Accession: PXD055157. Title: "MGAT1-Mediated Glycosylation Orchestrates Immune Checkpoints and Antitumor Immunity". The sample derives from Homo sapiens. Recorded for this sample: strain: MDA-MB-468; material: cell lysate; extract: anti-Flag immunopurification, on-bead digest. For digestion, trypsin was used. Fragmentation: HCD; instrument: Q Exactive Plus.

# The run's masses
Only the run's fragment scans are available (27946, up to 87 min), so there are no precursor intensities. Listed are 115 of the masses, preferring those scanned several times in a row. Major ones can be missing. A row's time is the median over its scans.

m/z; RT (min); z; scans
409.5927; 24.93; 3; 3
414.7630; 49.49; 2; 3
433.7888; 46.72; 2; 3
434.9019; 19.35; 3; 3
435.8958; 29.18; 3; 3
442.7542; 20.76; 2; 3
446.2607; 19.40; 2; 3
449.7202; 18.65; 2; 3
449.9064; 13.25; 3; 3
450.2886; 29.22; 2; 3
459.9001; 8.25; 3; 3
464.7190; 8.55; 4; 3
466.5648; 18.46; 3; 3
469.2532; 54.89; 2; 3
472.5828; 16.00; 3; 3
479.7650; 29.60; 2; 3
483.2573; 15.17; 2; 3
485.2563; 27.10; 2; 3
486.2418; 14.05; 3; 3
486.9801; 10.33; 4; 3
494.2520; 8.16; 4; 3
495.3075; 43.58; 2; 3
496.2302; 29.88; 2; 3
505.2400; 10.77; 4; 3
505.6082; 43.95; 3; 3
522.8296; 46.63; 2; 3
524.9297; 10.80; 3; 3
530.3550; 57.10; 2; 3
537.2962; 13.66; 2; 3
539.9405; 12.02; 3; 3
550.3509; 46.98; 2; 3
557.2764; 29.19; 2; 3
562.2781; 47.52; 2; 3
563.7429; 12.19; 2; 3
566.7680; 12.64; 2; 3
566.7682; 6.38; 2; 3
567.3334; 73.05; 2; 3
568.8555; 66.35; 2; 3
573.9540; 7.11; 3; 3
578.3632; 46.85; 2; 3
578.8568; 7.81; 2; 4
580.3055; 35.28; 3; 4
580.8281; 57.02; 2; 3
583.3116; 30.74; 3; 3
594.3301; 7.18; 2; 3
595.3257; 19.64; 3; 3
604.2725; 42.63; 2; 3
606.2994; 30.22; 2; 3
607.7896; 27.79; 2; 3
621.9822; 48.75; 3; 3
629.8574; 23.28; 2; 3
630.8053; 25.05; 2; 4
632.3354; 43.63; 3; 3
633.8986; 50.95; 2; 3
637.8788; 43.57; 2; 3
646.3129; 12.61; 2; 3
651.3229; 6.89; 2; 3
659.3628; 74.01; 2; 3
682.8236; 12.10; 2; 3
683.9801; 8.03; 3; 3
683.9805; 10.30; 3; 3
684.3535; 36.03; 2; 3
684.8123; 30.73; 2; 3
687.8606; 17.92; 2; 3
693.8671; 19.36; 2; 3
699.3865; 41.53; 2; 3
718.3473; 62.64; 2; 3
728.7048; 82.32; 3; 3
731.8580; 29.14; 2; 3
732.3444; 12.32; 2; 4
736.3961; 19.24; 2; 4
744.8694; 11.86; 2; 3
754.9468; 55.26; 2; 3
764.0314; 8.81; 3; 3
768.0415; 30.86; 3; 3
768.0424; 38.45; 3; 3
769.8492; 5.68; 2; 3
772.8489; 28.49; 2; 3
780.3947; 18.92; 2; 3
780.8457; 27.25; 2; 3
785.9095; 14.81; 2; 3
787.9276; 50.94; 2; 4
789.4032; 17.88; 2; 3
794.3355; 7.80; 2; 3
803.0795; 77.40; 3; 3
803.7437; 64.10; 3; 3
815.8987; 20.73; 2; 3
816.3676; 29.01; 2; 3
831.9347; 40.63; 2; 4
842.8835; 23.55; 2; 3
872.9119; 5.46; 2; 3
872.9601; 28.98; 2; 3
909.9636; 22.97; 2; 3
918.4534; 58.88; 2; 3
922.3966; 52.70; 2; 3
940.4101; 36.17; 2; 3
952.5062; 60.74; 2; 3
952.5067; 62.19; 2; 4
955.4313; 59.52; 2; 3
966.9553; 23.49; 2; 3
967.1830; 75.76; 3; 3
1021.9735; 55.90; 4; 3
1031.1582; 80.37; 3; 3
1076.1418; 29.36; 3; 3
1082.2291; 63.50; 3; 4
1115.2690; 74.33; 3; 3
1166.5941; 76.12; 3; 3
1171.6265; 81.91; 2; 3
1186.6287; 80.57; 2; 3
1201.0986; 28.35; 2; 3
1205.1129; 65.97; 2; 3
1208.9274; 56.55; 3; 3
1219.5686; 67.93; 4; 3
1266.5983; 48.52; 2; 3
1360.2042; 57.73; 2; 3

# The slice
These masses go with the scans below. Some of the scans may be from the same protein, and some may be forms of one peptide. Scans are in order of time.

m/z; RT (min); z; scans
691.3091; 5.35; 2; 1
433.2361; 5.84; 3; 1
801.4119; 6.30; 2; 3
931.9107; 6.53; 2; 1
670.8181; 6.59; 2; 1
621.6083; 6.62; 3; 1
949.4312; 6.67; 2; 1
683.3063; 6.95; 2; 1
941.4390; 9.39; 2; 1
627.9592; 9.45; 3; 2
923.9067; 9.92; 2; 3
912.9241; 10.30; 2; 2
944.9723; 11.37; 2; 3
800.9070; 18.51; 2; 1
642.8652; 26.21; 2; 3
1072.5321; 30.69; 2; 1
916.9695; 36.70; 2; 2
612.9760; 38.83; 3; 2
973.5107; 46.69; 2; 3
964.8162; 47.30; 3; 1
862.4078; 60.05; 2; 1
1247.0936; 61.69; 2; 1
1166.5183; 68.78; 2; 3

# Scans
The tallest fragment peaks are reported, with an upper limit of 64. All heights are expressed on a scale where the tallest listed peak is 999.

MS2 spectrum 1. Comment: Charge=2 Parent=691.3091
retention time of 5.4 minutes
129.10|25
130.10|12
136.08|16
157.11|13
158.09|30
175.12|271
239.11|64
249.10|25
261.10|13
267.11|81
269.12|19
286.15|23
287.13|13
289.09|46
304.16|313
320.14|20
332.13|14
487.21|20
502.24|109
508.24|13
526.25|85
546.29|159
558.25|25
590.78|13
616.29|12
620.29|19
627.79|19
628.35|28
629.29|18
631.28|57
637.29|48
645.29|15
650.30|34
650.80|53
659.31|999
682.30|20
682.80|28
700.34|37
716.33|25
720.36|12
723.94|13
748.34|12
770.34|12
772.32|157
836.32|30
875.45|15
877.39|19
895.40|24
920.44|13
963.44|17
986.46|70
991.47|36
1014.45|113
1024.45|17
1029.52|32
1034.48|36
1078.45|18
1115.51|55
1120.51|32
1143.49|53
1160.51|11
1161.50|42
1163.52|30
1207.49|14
Fragment matches: 175.12: y1, 304.16: y2, 546.29: y4, 1115.51: y9, 267.11: b2, 836.32: b7, 1078.45: b9, 1207.49: b10, 157.11: y1-H2O, 158.09: y1-NH3, 286.15: y2-H2O, 287.13: y2-NH3, 249.10: b2-H2O, 320.14: b3-H2O, 772.32: b7-CH4SO, 1014.45: b9-CH4SO, 1143.49: b10-CH4SO, 239.11: a2, 659.31: precursor-CH4SO^2, 682.30: precursor-H2O^2, 682.80: precursor-H2O^2 M+1
Candidates, best first: {"HEAM[Oxidation]ITDLEER with a sodium ion in place of a proton (+21.982 Da); the site is not settled": 0.40}

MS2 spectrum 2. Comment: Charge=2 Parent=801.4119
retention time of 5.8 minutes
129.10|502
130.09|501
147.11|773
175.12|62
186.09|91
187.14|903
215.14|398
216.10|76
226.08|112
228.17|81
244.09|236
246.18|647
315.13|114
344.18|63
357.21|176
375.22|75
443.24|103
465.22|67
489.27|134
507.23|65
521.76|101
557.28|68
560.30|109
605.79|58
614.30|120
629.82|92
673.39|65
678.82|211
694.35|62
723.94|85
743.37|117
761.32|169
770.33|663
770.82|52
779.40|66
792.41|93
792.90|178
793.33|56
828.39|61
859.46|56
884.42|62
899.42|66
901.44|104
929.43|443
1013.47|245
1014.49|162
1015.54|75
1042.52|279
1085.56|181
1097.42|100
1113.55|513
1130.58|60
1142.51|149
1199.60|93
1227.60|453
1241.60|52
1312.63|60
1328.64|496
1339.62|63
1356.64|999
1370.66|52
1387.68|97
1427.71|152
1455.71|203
Fragment matches: 147.11: y1, 246.18: y2, 375.22: y3, 489.27: y4, 560.30: y5, 673.39: y6, 859.46: y8, 629.82: y11^2, 1387.68: y12, 694.35: y12^2, 215.14: b2, 344.18: b3, 743.37: b6, 929.43: b8, 465.22: b8^2, 1042.52: b9, 521.76: b9^2, 1113.55: b10, 557.28: b10^2, 1227.60: b11, 614.30: b11^2, 1356.64: b12, 678.82: b12^2, 1455.71: b13, 129.10: y1-H2O, 130.09: y1-NH3, 228.17: y2-H2O, 357.21: y3-H2O, 1370.66: y12-NH3, 605.79: b11-NH3^2, 1339.62: b12-NH3, 187.14: a2, 901.44: a8, 1085.56: a10, 1199.60: a11, 1328.64: a12, 1427.71: a13, 792.41: precursor-H2O^2, 792.90: precursor-NH3^2, 186.09: internal AN, 216.10: internal EN-CO, 226.08: internal EN-H2O, 244.09: internal EN, 315.13: internal ANE
Candidates, best first: {"TLENERGELANEVK": 0.99}

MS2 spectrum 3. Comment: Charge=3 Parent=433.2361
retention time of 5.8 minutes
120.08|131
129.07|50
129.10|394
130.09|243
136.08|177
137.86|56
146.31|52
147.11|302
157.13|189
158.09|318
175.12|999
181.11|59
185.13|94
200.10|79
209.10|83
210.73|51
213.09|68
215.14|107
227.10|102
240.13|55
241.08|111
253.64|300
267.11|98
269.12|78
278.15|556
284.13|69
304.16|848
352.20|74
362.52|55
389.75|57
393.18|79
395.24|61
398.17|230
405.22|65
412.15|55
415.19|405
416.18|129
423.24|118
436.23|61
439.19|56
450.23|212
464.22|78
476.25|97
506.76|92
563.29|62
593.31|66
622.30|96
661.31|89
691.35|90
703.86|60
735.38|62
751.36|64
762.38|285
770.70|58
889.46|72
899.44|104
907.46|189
Fragment matches: 147.11: y1, 278.15: y2, 393.18: y3, 464.22: y4, 563.29: y5, 691.35: y6, 762.38: y7, 899.44: y8, 450.23: y8^2, 506.76: y9^2, 185.13: b2, 129.10: y1-H2O, 130.09: y1-NH3, 157.13: a2, 352.20: internal TLH, 423.24: internal ATLH, 436.23: internal HAQV
Candidates, best first: {"IATLHAQVADMK": 0.99}

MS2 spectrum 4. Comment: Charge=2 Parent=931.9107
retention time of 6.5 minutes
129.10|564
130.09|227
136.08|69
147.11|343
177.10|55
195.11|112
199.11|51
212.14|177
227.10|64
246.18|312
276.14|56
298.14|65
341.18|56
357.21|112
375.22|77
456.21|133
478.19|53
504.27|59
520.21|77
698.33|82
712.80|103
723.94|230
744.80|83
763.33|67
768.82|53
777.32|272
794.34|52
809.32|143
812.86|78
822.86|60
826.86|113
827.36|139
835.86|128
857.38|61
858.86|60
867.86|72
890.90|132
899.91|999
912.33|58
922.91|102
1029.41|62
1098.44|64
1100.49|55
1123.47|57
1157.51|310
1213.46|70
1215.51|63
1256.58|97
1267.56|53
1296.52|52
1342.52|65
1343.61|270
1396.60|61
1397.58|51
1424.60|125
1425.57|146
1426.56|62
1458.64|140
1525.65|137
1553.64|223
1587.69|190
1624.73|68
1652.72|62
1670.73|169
Fragment matches: 147.11: y1, 246.18: y2, 375.22: y3, 698.33: y6, 1100.49: y9, 1157.51: y10, 1256.58: y11, 1343.61: y12, 1458.64: y13, 1587.69: y14, 794.34: y14^2, 867.86: y15^2, 276.14: b2, 520.21: b4, 763.33: b7, 744.80: b13^2, 809.32: b14^2, 858.86: b15^2, 129.10: y1-H2O, 130.09: y1-NH3, 357.21: y3-H2O, 1670.73: y15-CH4SO, 835.86: y15-CH4SO^2, 212.14: b2-CH4SO, 341.18: b3-CH4SO, 456.21: b4-CH4SO, 1424.60: b13-CH4SO, 1553.64: b14-CH4SO, 899.91: precursor-CH4SO^2, 922.91: precursor-H2O^2
Candidates, best first: {"KM[Oxidation]EDSVGC[Carbamidomethyl]LETAEEVK with a sodium ion in place of a proton (+21.982 Da) (unlocalised)": 0.90}

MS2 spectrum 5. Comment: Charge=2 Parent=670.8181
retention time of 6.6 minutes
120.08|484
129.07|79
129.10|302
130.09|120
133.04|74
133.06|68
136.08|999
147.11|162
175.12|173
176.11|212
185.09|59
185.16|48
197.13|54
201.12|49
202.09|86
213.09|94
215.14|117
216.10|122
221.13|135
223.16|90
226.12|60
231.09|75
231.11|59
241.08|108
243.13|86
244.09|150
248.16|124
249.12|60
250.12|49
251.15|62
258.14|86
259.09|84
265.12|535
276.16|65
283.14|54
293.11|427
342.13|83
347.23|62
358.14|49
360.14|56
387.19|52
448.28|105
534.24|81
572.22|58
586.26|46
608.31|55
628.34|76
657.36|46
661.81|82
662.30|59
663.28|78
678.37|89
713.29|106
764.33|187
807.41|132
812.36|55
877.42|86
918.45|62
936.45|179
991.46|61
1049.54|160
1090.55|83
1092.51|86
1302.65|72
Fragment matches: 147.11: y1, 276.16: y2, 534.24: y4, 663.28: y5, 764.33: y6, 877.42: y7, 991.46: y8, 1092.51: y9, 249.12: b2, 129.10: y1-H2O, 130.09: y1-NH3, 258.14: y2-H2O, 387.19: y3-H2O, 231.11: b2-H2O, 221.13: a2, 661.81: precursor-H2O^2, 662.30: precursor-NH3^2, 342.13: internal TEE-H2O, 360.14: internal TEE, 120.08: F immonium
Candidates, best first: {"FTTNLTEEEEK": 0.99}

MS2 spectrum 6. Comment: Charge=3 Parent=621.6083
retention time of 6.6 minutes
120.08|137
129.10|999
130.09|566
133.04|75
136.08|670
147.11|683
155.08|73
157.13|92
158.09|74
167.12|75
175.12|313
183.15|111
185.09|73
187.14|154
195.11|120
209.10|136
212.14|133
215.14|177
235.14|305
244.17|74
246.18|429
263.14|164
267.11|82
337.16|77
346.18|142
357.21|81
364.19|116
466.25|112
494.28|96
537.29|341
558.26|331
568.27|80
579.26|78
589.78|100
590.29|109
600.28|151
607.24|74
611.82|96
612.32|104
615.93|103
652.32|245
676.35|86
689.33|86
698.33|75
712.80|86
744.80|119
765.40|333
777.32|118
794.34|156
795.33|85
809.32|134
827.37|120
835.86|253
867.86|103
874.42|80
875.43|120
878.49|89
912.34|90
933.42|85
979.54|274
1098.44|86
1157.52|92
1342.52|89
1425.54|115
The same neutral mass as scan 4, at another charge and at about the same time. The peaks in common include scan 4's b13^2, b14^2, y1, y2, y6, y10, y14^2 and y15^2.
Fragment matches: 147.11: y1, 246.18: y2, 698.33: y6, 827.37: y7, 1157.52: y10, 579.26: y10^2, 794.34: y14^2, 867.86: y15^2, 607.24: b5, 744.80: b13^2, 809.32: b14^2, 129.10: y1-H2O, 130.09: y1-NH3, 357.21: y3-H2O, 835.86: y15-CH4SO^2, 212.14: b2-CH4SO, 600.28: precursor-CH4SO^3, 615.93: precursor-NH3^3, 133.04: C(cam) immonium
Candidates, best first: {"KM[Oxidation]EDSVGC[Carbamidomethyl]LETAEEVK with a sodium ion in place of a proton (+21.982 Da) (unlocalised)": 0.90}

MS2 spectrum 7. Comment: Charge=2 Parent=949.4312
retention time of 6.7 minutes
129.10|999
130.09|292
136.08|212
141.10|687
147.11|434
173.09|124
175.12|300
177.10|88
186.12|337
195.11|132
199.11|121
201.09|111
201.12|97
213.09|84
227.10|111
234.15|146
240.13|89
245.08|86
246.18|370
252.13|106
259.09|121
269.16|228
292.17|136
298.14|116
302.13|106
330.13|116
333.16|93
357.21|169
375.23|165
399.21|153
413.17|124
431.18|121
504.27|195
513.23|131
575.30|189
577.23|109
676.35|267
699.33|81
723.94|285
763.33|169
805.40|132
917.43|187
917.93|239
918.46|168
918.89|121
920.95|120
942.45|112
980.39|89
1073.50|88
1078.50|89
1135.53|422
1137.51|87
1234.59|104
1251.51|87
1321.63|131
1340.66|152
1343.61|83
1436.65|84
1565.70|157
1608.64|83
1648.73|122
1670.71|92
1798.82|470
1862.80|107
Against scan 4, the neutral mass is about 35.04 Da heavier. The peaks in common include scan 4's y1, y2 and y3. Moved by the same mass: scan 4's y9 to 1135.53 (y10 here).
Fragment matches: 147.11: y1, 246.18: y2, 375.23: y3, 504.27: y4, 575.30: y5, 676.35: y6, 805.40: y7, 1078.50: y9, 1135.53: y10, 1234.59: y11, 1321.63: y12, 1436.65: y13, 1565.70: y14, 186.12: b1, 333.16: b2, 577.23: b4, 763.33: b6, 980.39: b8, 129.10: y1-H2O, 130.09: y1-NH3, 357.21: y3-H2O, 1648.73: y15-CH4SO, 269.16: b2-CH4SO, 513.23: b4-CH4SO, 699.33: b6-CH4SO, 917.43: precursor-CH4SO^2, 302.13: internal DSV, 330.13: internal AEE, 431.18: internal EDSV, 917.93: precursor-CH4SO^2 M+1
Candidates, best first: {"[Carbamidomethyl]-KM[Oxidation]EDSVGC[Carbamidomethyl]LETAEEVK": 0.75, "K[Carbamidomethyl]M[Oxidation]EDSVGC[Carbamidomethyl]LETAEEVK": 0.15}
The fragments leave the site open.

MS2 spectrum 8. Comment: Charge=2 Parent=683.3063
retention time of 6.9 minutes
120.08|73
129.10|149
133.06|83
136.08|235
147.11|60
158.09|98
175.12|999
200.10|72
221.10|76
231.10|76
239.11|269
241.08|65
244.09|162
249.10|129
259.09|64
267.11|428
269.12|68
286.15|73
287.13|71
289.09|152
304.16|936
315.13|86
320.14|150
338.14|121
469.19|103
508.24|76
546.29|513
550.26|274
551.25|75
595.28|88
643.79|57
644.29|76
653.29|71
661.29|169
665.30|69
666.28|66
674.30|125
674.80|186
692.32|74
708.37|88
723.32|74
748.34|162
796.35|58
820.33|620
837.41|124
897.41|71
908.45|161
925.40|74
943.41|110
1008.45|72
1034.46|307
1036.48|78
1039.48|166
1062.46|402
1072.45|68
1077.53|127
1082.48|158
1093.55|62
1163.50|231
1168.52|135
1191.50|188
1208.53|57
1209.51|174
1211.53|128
Fragment matches: 175.12: y1, 304.16: y2, 546.29: y4, 550.26: y9^2, 267.11: b2, 338.14: b3, 469.19: b4, 820.33: b7, 1062.46: b9, 1191.50: b10, 158.09: y1-NH3, 286.15: y2-H2O, 287.13: y2-NH3, 1082.48: y9-NH3, 1211.53: y10-NH3, 249.10: b2-H2O, 320.14: b3-H2O, 239.11: a2, 1034.46: a9, 1163.50: a10, 674.30: precursor-H2O^2, 674.80: precursor-NH3^2, 231.10: internal EE-CO, 241.08: internal EE-H2O, 259.09: internal EE
Candidates, best first: {"HEAMITDLEER plus a sodium ion in place of a proton (+21.982 Da), site not determined": 0.90}

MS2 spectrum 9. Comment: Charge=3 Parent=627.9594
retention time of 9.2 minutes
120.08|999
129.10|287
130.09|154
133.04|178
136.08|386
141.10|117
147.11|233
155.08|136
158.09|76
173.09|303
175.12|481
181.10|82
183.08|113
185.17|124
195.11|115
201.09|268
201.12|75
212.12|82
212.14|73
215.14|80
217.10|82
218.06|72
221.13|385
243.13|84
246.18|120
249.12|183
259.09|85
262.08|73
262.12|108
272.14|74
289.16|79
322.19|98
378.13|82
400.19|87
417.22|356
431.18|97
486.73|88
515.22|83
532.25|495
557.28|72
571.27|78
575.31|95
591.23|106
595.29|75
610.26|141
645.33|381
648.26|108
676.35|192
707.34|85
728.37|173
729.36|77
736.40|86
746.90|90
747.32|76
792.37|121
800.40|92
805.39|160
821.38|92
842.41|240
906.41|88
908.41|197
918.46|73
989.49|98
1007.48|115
Fragment matches: 147.11: y1, 246.18: y2, 575.31: y5, 676.35: y6, 805.39: y7, 918.46: y8, 648.26: b5, 747.32: b6, 129.10: y1-H2O, 130.09: y1-NH3, 133.04: C(cam) immonium
Candidates, best first: {"KM[Carbamidomethyl]EDSVGC[Carbamidomethyl]LETAEEVK": 0.15, "K[Carbamidomethyl]MEDSVGC[Carbamidomethyl]LETAEEVK": 0.10, "[Carbamidomethyl]-KMEDSVGC[Carbamidomethyl]LETAEEVK": 0.10, "KME[Carbamidomethyl]DSVGC[Carbamidomethyl]LETAEEVK": 0.05}
The fragments leave the site open.

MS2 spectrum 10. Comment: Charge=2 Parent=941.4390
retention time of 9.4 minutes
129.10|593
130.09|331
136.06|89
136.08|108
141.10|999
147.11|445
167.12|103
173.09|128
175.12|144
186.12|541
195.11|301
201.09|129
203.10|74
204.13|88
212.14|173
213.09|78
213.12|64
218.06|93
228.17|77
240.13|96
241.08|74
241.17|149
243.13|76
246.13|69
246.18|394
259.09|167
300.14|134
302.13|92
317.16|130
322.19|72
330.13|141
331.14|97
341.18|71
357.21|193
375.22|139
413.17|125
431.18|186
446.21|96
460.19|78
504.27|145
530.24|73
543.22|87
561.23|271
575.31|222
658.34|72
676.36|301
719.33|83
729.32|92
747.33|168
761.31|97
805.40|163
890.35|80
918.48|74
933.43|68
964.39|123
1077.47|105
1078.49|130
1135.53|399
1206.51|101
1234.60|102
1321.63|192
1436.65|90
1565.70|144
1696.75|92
Relative to scan 4, the neutral mass is about 19.06 Da heavier. Recurring here: that scan's y1, y2 and y3.
Fragment matches: 147.11: y1, 246.18: y2, 375.22: y3, 504.27: y4, 575.31: y5, 676.36: y6, 805.40: y7, 918.48: y8, 1135.53: y10, 1234.60: y11, 1321.63: y12, 1436.65: y13, 1565.70: y14, 1696.75: y15, 186.12: b1, 317.16: b2, 446.21: b3, 561.23: b4, 747.33: b6, 964.39: b8, 1077.47: b9, 1206.51: b10, 129.10: y1-H2O, 130.09: y1-NH3, 228.17: y2-H2O, 357.21: y3-H2O, 658.34: y6-H2O, 300.14: b2-NH3, 543.22: b4-H2O, 729.32: b6-H2O, 530.24: b9-H2O^2, 719.33: a6, 173.09: internal TA, 201.09: internal AE, 218.06: internal GC[Carbamidomethyl], 241.08: internal EE-H2O, 243.13: internal LE, 259.09: internal EE, 302.13: internal DSV, 330.13: internal AEE, 331.14: internal GC[Carbamidomethyl]L, 431.18: internal EDSV, 460.19: internal GC[Carbamidomethyl]LE
Candidates, best first: {"[Carbamidomethyl]-KMEDSVGC[Carbamidomethyl]LETAEEVK": 0.85}

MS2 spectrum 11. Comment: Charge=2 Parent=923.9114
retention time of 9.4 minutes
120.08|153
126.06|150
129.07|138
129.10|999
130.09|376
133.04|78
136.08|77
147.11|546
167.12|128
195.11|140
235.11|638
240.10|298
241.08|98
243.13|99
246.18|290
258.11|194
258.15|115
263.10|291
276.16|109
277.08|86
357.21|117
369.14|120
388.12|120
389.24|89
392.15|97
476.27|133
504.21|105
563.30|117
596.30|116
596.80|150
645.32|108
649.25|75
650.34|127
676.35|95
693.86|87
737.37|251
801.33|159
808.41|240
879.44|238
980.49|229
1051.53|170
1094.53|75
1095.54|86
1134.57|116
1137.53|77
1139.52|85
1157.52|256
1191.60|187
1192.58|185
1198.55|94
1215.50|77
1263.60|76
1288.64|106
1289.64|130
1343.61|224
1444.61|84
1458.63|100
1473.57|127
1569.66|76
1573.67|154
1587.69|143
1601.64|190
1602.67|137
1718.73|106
Against scan 6, the neutral mass is about 15.99 Da lighter. Shared peaks include that scan's y1, y2 and y10. Moved by the same mass, divided by the ion's charge: scan 6's b14^2 to 801.33.
Fragment matches: 147.11: y1, 246.18: y2, 676.35: y6, 1157.52: y10, 1343.61: y12, 1458.63: y13, 1587.69: y14, 1718.73: y15, 504.21: b4, 1601.64: b14, 801.33: b14^2, 129.10: y1-H2O, 130.09: y1-NH3, 357.21: y3-H2O, 1139.52: y10-H2O, 1569.66: y14-H2O, 133.04: C(cam) immonium
Candidates, best first: {"KMEDSVGC[Carbamidomethyl]LETAEEVK, carrying a sodium ion in place of a proton (+21.982 Da) at an undetermined site": 0.90}

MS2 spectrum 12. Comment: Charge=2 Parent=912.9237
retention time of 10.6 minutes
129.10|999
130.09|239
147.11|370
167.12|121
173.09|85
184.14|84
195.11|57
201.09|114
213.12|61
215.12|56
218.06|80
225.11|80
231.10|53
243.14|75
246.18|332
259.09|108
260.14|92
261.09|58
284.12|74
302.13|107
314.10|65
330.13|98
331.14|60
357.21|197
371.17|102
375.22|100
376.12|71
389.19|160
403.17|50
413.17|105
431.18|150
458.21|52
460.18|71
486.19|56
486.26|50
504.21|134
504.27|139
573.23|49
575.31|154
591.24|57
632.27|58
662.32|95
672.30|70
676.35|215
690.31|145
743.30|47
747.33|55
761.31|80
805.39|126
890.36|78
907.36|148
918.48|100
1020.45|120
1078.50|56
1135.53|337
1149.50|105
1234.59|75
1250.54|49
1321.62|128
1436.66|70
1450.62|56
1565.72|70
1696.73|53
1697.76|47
Relative to scan 10, the neutral mass is about 57.03 Da lighter. The peaks in common include that scan's y6, y7, y8, y10, y11, y12, y13 and y15. Shifted by that mass: scan 10's b3 to 389.19, b4 to 504.21, b6 to 690.31, b8 to 907.36, b9 to 1020.45.
Fragment matches: 147.11: y1, 246.18: y2, 375.22: y3, 504.27: y4, 575.31: y5, 676.35: y6, 805.39: y7, 918.48: y8, 1078.50: y9, 1135.53: y10, 1234.59: y11, 1321.62: y12, 1436.66: y13, 1696.73: y15, 260.14: b2, 389.19: b3, 504.21: b4, 591.24: b5, 690.31: b6, 747.33: b7, 907.36: b8, 1020.45: b9, 1149.50: b10, 1250.54: b11, 1450.62: b13, 129.10: y1-H2O, 130.09: y1-NH3, 357.21: y3-H2O, 371.17: b3-H2O, 573.23: b5-H2O, 672.30: b6-H2O, 662.32: a6, 173.09: internal TA, 201.09: internal AE, 218.06: internal GC[Carbamidomethyl], 231.10: internal ET, 259.09: internal EE, 261.09: internal ME, 284.12: internal DSV-H2O, 302.13: internal DSV, 330.13: internal AEE, 331.14: internal GC[Carbamidomethyl]L, 376.12: internal MED, 403.17: internal C[Carbamidomethyl]LE, 431.18: internal EDSV, 460.18: internal GC[Carbamidomethyl]LE
Candidates, best first: {"KMEDSVGC[Carbamidomethyl]LETAEEVK": 0.99}

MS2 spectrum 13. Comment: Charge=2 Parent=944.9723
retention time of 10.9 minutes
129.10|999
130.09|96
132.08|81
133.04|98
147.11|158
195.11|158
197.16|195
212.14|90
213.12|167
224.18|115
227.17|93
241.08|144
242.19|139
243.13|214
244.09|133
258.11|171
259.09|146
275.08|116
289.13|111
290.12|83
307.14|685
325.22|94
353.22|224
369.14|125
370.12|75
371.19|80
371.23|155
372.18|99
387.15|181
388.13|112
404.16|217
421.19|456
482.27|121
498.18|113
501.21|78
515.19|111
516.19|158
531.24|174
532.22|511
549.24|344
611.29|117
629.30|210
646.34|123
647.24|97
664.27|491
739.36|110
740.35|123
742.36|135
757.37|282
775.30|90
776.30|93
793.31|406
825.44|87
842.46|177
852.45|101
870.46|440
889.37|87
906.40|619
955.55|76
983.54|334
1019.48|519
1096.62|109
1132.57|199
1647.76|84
Fragment matches: 147.11: y1, 307.14: y2, 421.19: y3, 549.24: y4, 664.27: y5, 793.31: y6, 906.40: y7, 1019.48: y8, 1132.57: y9, 1647.76: y13, 242.19: b2, 371.23: b3, 757.37: b6, 870.46: b7, 983.54: b8, 1096.62: b9, 129.10: y1-H2O, 130.09: y1-NH3, 289.13: y2-H2O, 290.12: y2-NH3, 404.16: y3-NH3, 531.24: y4-H2O, 532.22: y4-NH3, 647.24: y5-NH3, 775.30: y6-H2O, 889.37: y7-NH3, 224.18: b2-H2O, 353.22: b3-H2O, 739.36: b6-H2O, 740.35: b6-NH3, 852.45: b7-H2O, 842.46: a7, 955.55: a8, 227.17: internal II, 241.08: internal EE-H2O, 243.13: internal LE, 244.09: internal DQ, 258.11: internal EQ, 259.09: internal EE, 275.08: internal NC[Carbamidomethyl], 369.14: internal EEQ-H2O, 370.12: internal EEE-H2O, 372.18: internal LEE, 387.15: internal EEQ, 388.13: internal EEE, 516.19: internal EEEQ, 133.04: C(cam) immonium
Candidates, best first: {"KLEEEQIILEDQNC[Carbamidomethyl]K": 0.99}

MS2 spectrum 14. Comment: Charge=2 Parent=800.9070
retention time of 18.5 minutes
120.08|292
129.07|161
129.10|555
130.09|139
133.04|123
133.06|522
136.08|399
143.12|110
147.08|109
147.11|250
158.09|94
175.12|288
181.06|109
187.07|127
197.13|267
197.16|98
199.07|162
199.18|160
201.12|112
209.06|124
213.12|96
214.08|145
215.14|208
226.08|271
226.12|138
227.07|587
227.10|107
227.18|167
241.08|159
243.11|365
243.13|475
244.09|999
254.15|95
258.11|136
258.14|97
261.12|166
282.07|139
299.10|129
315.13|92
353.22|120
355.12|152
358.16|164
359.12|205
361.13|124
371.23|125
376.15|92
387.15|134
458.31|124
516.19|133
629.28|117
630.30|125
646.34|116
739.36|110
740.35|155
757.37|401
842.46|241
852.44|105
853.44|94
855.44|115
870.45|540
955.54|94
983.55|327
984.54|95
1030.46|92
Relative to scan 13, this peptide measures about 288.13 Da lighter. The peaks in common include that scan's b3, b6, b7 and b8. Moved by the same mass: scan 13's y3 to 133.06 (y1 here), y4 to 261.12 (y2 here), y5 to 376.15 (y3 here).
Fragment matches: 133.06: y1, 261.12: y2, 376.15: y3, 371.23: b3, 757.37: b6, 870.45: b7, 983.55: b8, 243.11: y2-H2O, 244.09: y2-NH3, 359.12: y3-NH3, 353.22: b3-H2O, 739.36: b6-H2O, 740.35: b6-NH3, 852.44: b7-H2O, 853.44: b7-NH3, 842.46: a7, 358.16: internal LED, 387.15: internal EEQ, 516.19: internal EEEQ
Candidates, best first: {"KLEEEQIILEDQN": 0.99}

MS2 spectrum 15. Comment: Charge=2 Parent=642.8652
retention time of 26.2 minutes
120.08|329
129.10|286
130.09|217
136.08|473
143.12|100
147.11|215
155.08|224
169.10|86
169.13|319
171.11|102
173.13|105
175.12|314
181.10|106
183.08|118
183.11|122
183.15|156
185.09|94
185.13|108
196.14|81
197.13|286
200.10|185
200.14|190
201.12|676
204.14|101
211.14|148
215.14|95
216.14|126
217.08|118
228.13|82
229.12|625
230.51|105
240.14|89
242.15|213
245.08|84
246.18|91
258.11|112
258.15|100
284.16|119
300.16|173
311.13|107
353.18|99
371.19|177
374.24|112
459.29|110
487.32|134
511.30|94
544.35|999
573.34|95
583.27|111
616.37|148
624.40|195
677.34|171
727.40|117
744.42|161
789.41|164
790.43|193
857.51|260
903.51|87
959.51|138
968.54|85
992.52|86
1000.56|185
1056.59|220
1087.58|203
Fragment matches: 147.11: y1, 246.18: y2, 374.24: y3, 487.32: y4, 616.37: y5, 744.42: y6, 857.51: y7, 229.12: b2, 300.16: b3, 129.10: y1-H2O, 130.09: y1-NH3, 727.40: y6-NH3, 968.54: y8-NH3, 201.12: a2, 353.18: internal LQE-H2O, 371.19: internal LQE
Candidates, best first: {"VEAQLQELQVK": 0.99}

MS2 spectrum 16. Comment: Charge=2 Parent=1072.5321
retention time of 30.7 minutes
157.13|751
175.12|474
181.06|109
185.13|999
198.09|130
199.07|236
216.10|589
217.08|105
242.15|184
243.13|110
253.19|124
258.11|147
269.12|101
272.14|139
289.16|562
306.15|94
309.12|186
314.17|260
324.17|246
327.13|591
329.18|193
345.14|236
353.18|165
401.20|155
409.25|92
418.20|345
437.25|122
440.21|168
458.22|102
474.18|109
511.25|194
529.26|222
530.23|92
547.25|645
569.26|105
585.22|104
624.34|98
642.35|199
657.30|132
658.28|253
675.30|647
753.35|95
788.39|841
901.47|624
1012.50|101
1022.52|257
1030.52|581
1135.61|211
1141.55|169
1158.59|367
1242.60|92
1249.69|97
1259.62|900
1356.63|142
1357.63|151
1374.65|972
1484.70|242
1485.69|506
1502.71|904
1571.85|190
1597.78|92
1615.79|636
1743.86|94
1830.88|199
Fragment matches: 175.12: y1, 289.16: y2, 547.25: y4, 675.30: y5, 788.39: y6, 901.47: y7, 1030.52: y8, 1158.59: y9, 1259.62: y10, 1374.65: y11, 1502.71: y12, 1615.79: y13, 1743.86: y14, 1830.88: y15, 185.13: b2, 314.17: b3, 401.20: b4, 529.26: b5, 642.35: b6, 272.14: y2-NH3, 657.30: y5-H2O, 658.28: y5-NH3, 1012.50: y8-H2O, 1141.55: y9-NH3, 1242.60: y10-NH3, 1356.63: y11-H2O, 1357.63: y11-NH3, 1484.70: y12-H2O, 1485.69: y12-NH3, 511.25: b5-H2O, 624.34: b6-H2O, 157.13: a2, 198.09: internal SQ-H2O, 199.07: internal ES-H2O, 216.10: internal SQ, 217.08: internal ES, 242.15: internal QL, 243.13: internal LE, 258.11: internal QE, 327.13: internal ESQ-H2O, 329.18: internal SQL, 345.14: internal ESQ, 458.22: internal LESQ, 474.18: internal DTQE
Candidates, best first: {"ALESQLQDTQELLQEENR": 0.99}

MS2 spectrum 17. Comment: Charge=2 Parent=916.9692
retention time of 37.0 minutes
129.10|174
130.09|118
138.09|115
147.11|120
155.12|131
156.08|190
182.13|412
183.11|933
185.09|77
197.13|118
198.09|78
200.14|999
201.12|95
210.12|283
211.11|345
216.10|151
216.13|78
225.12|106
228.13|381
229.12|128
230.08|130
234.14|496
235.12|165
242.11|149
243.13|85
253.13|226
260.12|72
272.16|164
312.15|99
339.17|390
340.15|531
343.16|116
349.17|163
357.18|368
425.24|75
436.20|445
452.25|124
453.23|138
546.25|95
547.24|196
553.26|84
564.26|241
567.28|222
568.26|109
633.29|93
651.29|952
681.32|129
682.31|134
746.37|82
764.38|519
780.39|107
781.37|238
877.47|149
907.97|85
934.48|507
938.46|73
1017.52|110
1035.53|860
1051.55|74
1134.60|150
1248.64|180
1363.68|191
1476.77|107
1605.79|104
Fragment matches: 147.11: y1, 234.14: y2, 349.17: y3, 436.20: y4, 564.26: y5, 651.29: y6, 764.38: y7, 877.47: y8, 934.48: y9, 1035.53: y10, 1134.60: y11, 1248.64: y12, 1363.68: y13, 1476.77: y14, 1605.79: y15, 228.13: b2, 357.18: b3, 129.10: y1-H2O, 130.09: y1-NH3, 216.13: y2-H2O, 546.25: y5-H2O, 547.24: y5-NH3, 633.29: y6-H2O, 746.37: y7-H2O, 1017.52: y10-H2O, 210.12: b2-H2O, 211.11: b2-NH3, 339.17: b3-H2O, 340.15: b3-NH3, 452.25: b4-H2O, 453.23: b4-NH3, 567.28: b5-H2O, 568.26: b5-NH3, 681.32: b6-H2O, 682.31: b6-NH3, 780.39: b7-H2O, 781.37: b7-NH3, 938.46: b9-H2O, 1051.55: b10-H2O, 200.14: a2, 907.97: precursor-H2O^2, 183.11: internal VT-H2O, 198.09: internal SQ-H2O, 201.12: internal VT, 216.10: internal SQ, 225.12: internal EL-H2O, 229.12: internal VE, 230.08: internal DN, 243.13: internal EL, 272.16: internal TGL, 343.16: internal LDN
Candidates, best first: {"QVELDNVTGLLSQSDSK": 0.99}

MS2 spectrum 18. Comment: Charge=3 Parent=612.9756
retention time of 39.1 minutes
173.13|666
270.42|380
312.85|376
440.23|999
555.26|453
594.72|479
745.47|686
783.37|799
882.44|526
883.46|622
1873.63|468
Fragment matches: 440.23: y3, 555.26: y4, 783.37: y6, 882.44: y7
Candidates, best first: {"QQELDDLLVDLDHQR": 0.90}

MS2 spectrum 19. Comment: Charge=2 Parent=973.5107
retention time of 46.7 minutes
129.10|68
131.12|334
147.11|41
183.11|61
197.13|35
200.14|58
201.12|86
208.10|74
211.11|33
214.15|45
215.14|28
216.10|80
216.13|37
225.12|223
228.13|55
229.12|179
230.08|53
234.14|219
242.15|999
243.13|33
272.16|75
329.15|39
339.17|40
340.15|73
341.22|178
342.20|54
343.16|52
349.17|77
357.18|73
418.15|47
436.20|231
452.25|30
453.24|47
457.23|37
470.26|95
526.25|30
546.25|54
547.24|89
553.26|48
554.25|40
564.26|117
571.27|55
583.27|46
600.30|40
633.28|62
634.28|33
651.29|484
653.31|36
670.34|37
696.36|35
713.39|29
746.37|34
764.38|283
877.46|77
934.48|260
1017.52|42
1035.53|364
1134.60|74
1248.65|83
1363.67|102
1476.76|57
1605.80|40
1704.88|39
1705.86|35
Relative to scan 17, this peptide measures about 113.08 Da heavier. Recurring here: that scan's y8, y9, y10, y11, y12, y13, y14 and y15. Moved by the same mass: that scan's b2 to 341.22 (b3 here), b3 to 470.26 (b4 here).
Fragment matches: 147.11: y1, 234.14: y2, 349.17: y3, 436.20: y4, 564.26: y5, 651.29: y6, 764.38: y7, 877.46: y8, 934.48: y9, 1035.53: y10, 1134.60: y11, 1248.65: y12, 1363.67: y13, 1476.76: y14, 1605.80: y15, 242.15: b2, 341.22: b3, 470.26: b4, 129.10: y1-H2O, 216.13: y2-H2O, 546.25: y5-H2O, 547.24: y5-NH3, 633.28: y6-H2O, 746.37: y7-H2O, 1017.52: y10-H2O, 225.12: b2-NH3, 452.25: b4-H2O, 453.24: b4-NH3, 214.15: a2, 183.11: internal VT-H2O, 200.14: internal QV-CO, 201.12: internal VT, 211.11: internal VE-H2O, 215.14: internal EL-CO, 216.10: internal SQ, 228.13: internal QV, 229.12: internal VE, 230.08: internal DN, 243.13: internal EL, 272.16: internal TGL, 329.15: internal DNV, 339.17: internal QVE-H2O, 343.16: internal LDN, 357.18: internal QVE, 457.23: internal VELD
Candidates, best first: {"LQVELDNVTGLLSQSDSK": 0.99}

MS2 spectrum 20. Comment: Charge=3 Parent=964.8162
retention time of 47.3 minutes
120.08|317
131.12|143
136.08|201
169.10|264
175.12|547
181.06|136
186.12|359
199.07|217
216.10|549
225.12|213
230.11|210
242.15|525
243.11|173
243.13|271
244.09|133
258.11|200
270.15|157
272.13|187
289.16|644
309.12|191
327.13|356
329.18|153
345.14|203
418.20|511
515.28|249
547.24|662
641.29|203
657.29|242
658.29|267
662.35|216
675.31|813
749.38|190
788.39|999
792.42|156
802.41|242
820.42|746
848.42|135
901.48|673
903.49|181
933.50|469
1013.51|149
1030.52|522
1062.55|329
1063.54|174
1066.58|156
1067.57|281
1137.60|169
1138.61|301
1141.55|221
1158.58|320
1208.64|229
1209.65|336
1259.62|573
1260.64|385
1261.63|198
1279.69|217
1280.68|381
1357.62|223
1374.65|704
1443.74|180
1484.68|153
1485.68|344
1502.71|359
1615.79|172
Relative to scan 16, the neutral mass is about 748.38 Da heavier. Shared peaks include scan 16's y6, y7, y8, y9, y10, y11, y12 and y13. Moved by the same mass: scan 16's b2 to 933.50 (b8 here), b3 to 1062.55 (b9 here).
Fragment matches: 175.12: y1, 289.16: y2, 418.20: y3, 547.24: y4, 675.31: y5, 788.39: y6, 901.48: y7, 1030.52: y8, 1158.58: y9, 1259.62: y10, 1374.65: y11, 1502.71: y12, 1615.79: y13, 515.28: b4, 662.35: b5, 749.38: b6, 820.42: b7, 933.50: b8, 1062.55: b9, 272.13: y2-NH3, 657.29: y5-H2O, 658.29: y5-NH3, 1141.55: y9-NH3, 1357.62: y11-NH3, 1485.68: y12-NH3, 802.41: b7-H2O, 792.42: a7, 216.10: internal SQ, 225.12: internal LE-H2O, 230.11: internal TQ, 242.15: internal QL, 243.13: internal LE, 244.09: internal QD, 258.11: internal QE, 327.13: internal ESQ-H2O, 329.18: internal SQL, 345.14: internal ESQ, 120.08: F immonium
Candidates, best first: {"[Carbamidomethyl]-LTKDFSALESQLQDTQELLQEENR": 0.60, "LTK[Carbamidomethyl]DFSALESQLQDTQELLQEENR": 0.10}
The fragments leave the site open.

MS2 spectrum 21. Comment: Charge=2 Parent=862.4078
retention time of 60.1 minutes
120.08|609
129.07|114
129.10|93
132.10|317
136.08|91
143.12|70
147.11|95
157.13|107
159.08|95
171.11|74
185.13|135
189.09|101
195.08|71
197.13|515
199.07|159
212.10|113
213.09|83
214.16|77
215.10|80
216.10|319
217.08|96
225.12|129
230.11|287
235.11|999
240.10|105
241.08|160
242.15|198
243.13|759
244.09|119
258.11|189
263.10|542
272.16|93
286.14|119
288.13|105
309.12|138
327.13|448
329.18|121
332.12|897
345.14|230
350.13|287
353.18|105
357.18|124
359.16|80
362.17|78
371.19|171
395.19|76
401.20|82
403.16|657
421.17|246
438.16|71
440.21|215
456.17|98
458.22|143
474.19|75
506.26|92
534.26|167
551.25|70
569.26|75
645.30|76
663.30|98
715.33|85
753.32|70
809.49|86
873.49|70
Fragment matches: 132.10: y1, 263.10: b2, 350.13: b3, 421.17: b4, 534.26: b5, 663.30: b6, 243.13: y2-H2O, 371.19: y3-H2O, 715.33: y6-H2O, 332.12: b3-H2O, 403.16: b4-H2O, 235.11: a2, 506.26: a5, 157.13: internal AL-CO, 159.08: internal SA, 185.13: internal AL, 189.09: internal ES-CO, 199.07: internal ES-H2O, 212.10: internal TQ-H2O, 214.16: internal QL-CO, 216.10: internal SQ, 217.08: internal ES, 230.11: internal TQ, 240.10: internal QE-H2O, 242.15: internal QL, 244.09: internal QD, 258.11: internal QE, 272.16: internal SAL, 327.13: internal ESQ-H2O, 329.18: internal SQL, 345.14: internal ESQ, 357.18: internal LQD, 359.16: internal TQE, 401.20: internal SALE, 458.22: internal LESQ, 474.19: internal DTQE, 120.08: F immonium
Candidates, best first: {"DFSALESQLQDTQEL": 0.90}

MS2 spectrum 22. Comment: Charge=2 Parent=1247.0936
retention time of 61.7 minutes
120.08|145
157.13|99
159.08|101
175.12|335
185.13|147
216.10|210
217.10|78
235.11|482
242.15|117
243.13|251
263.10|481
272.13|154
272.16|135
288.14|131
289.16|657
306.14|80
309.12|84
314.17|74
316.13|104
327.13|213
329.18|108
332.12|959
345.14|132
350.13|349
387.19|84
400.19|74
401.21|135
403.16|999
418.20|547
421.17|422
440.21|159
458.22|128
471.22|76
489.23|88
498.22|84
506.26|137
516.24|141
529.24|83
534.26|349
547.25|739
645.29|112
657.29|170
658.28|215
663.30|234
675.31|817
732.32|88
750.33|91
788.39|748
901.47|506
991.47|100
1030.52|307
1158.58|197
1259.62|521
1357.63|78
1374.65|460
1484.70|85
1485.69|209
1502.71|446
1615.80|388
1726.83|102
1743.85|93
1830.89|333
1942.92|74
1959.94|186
Compared with scan 16, this peptide measures about 349.12 Da heavier. The peaks in common include that scan's y8, y9, y10, y11, y12, y13, y14 and y15. Shifted by that mass: scan 16's b2 to 534.26 (b5 here), b3 to 663.30 (b6 here), b4 to 750.33 (b7 here), b6 to 991.47 (b9 here).
Fragment matches: 175.12: y1, 289.16: y2, 418.20: y3, 547.25: y4, 675.31: y5, 788.39: y6, 901.47: y7, 1030.52: y8, 1158.58: y9, 1259.62: y10, 1374.65: y11, 1502.71: y12, 1615.80: y13, 1743.85: y14, 1830.89: y15, 1959.94: y16, 263.10: b2, 350.13: b3, 421.17: b4, 534.26: b5, 663.30: b6, 750.33: b7, 991.47: b9, 272.13: y2-NH3, 529.24: y4-H2O, 657.29: y5-H2O, 658.28: y5-NH3, 1357.63: y11-NH3, 1484.70: y12-H2O, 1485.69: y12-NH3, 1726.83: y14-NH3, 332.12: b3-H2O, 403.16: b4-H2O, 516.24: b5-H2O, 645.29: b6-H2O, 732.32: b7-H2O, 235.11: a2, 506.26: a5, 157.13: internal AL-CO, 159.08: internal SA, 185.13: internal AL, 216.10: internal SQ, 242.15: internal QL, 243.13: internal LE, 272.16: internal SAL, 288.14: internal FSA-H2O, 306.14: internal FSA, 314.17: internal ALE, 327.13: internal ESQ-H2O, 329.18: internal SQL, 345.14: internal ESQ, 458.22: internal LESQ, 120.08: F immonium
Candidates, best first: {"DFSALESQLQDTQELLQEENR": 0.99}

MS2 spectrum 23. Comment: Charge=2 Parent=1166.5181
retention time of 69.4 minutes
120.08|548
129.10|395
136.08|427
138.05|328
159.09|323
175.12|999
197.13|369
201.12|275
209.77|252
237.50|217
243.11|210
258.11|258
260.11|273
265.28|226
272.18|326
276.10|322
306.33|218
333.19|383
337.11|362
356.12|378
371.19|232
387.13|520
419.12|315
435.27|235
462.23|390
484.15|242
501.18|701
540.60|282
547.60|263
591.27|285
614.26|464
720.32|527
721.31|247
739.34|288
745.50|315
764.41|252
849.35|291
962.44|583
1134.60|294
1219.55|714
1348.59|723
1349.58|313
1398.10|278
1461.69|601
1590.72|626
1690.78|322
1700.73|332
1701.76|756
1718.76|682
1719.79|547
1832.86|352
Fragment matches: 175.12: y1, 333.19: y3, 462.23: y4, 591.27: y5, 720.32: y6, 849.35: y7, 962.44: y8, 1219.55: y10, 1348.59: y11, 1461.69: y12, 1590.72: y13, 1718.76: y14, 276.10: b2, 387.13: b3, 501.18: b4, 614.26: b5, 1701.76: y14-NH3, 484.15: b4-NH3, 258.11: internal QE, 371.19: internal IQE
Candidates, best first: {"M[Oxidation]QQ[Ammonia-loss]NIQELEEQLEEEESAR": 0.55, "M[Oxidation]QQN[Ammonia-loss]IQELEEQLEEEESAR": 0.15, "M[Oxidation]Q[Ammonia-loss]QNIQELEEQLEEEESAR": 0.05}
The fragments leave the site open.

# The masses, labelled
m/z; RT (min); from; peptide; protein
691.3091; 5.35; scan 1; HEAM[Oxidation]ITDLEER and a sodium ion in place of a proton (+21.982 Da), position not fixed by the fragments (only a guess); MYH9, if the peptide is right
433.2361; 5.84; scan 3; IATLHAQVADMK; MYH9
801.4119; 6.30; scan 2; TLENERGELANEVK; MYH9
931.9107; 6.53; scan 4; KM[Oxidation]EDSVGC[Carbamidomethyl]LETAEEVK + a sodium ion in place of a proton (+21.982 Da) (site open); MYH9
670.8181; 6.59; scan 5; FTTNLTEEEEK; MYH9
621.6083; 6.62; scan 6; KM[Oxidation]EDSVGC[Carbamidomethyl]LETAEEVK + a sodium ion in place of a proton (+21.982 Da) (site open); MYH9
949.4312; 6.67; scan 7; [Carbamidomethyl]-KM[Oxidation]EDSVGC[Carbamidomethyl]LETAEEVK (site uncertain); MYH9
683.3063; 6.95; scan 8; HEAMITDLEER and a sodium ion in place of a proton (+21.982 Da), position not fixed by the fragments; MYH9
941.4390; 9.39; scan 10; [Carbamidomethyl]-KMEDSVGC[Carbamidomethyl]LETAEEVK; MYH9
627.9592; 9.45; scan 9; KM[Carbamidomethyl]EDSVGC[Carbamidomethyl]LETAEEVK (only a guess); MYH9, if the peptide is right
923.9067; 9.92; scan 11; KMEDSVGC[Carbamidomethyl]LETAEEVK with a sodium ion in place of a proton (+21.982 Da); the site is not settled; MYH9
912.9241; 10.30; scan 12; KMEDSVGC[Carbamidomethyl]LETAEEVK; MYH9
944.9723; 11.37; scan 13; KLEEEQIILEDQNC[Carbamidomethyl]K; MYH9
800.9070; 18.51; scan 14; KLEEEQIILEDQN; MYH9
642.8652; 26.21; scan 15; VEAQLQELQVK; MYH9
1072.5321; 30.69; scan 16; ALESQLQDTQELLQEENR; MYH9
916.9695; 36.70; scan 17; QVELDNVTGLLSQSDSK; MYH9
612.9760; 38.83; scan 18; QQELDDLLVDLDHQR; MYH9
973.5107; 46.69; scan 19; LQVELDNVTGLLSQSDSK; MYH9
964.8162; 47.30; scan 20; [Carbamidomethyl]-LTKDFSALESQLQDTQELLQEENR (uncertain); MYH9, if the peptide is right
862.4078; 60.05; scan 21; DFSALESQLQDTQEL; MYH9
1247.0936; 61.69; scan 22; DFSALESQLQDTQELLQEENR; MYH9
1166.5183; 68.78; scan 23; M[Oxidation]QQ[Ammonia-loss]NIQELEEQLEEEESAR (uncertain); MYH9, if the peptide is right

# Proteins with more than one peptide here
- Scans 2, 3, 4, 5, 6, 7, 8, 10, 11, 12, 13, 14, 15, 16, 17, 18, 19, 21 and 22: 14 peptides of Myosin-9 (MYH9, P35579). These scans cover residues 975-989, 1004-1014, 1025-1035, 1221-1234, 1250-1260, 1278-1295, 1302-1322, 1359-1370, 1372-1387 and 1419-1433 of its 1960 residues. Scans 1, 9, 20 and 23 may belong here too.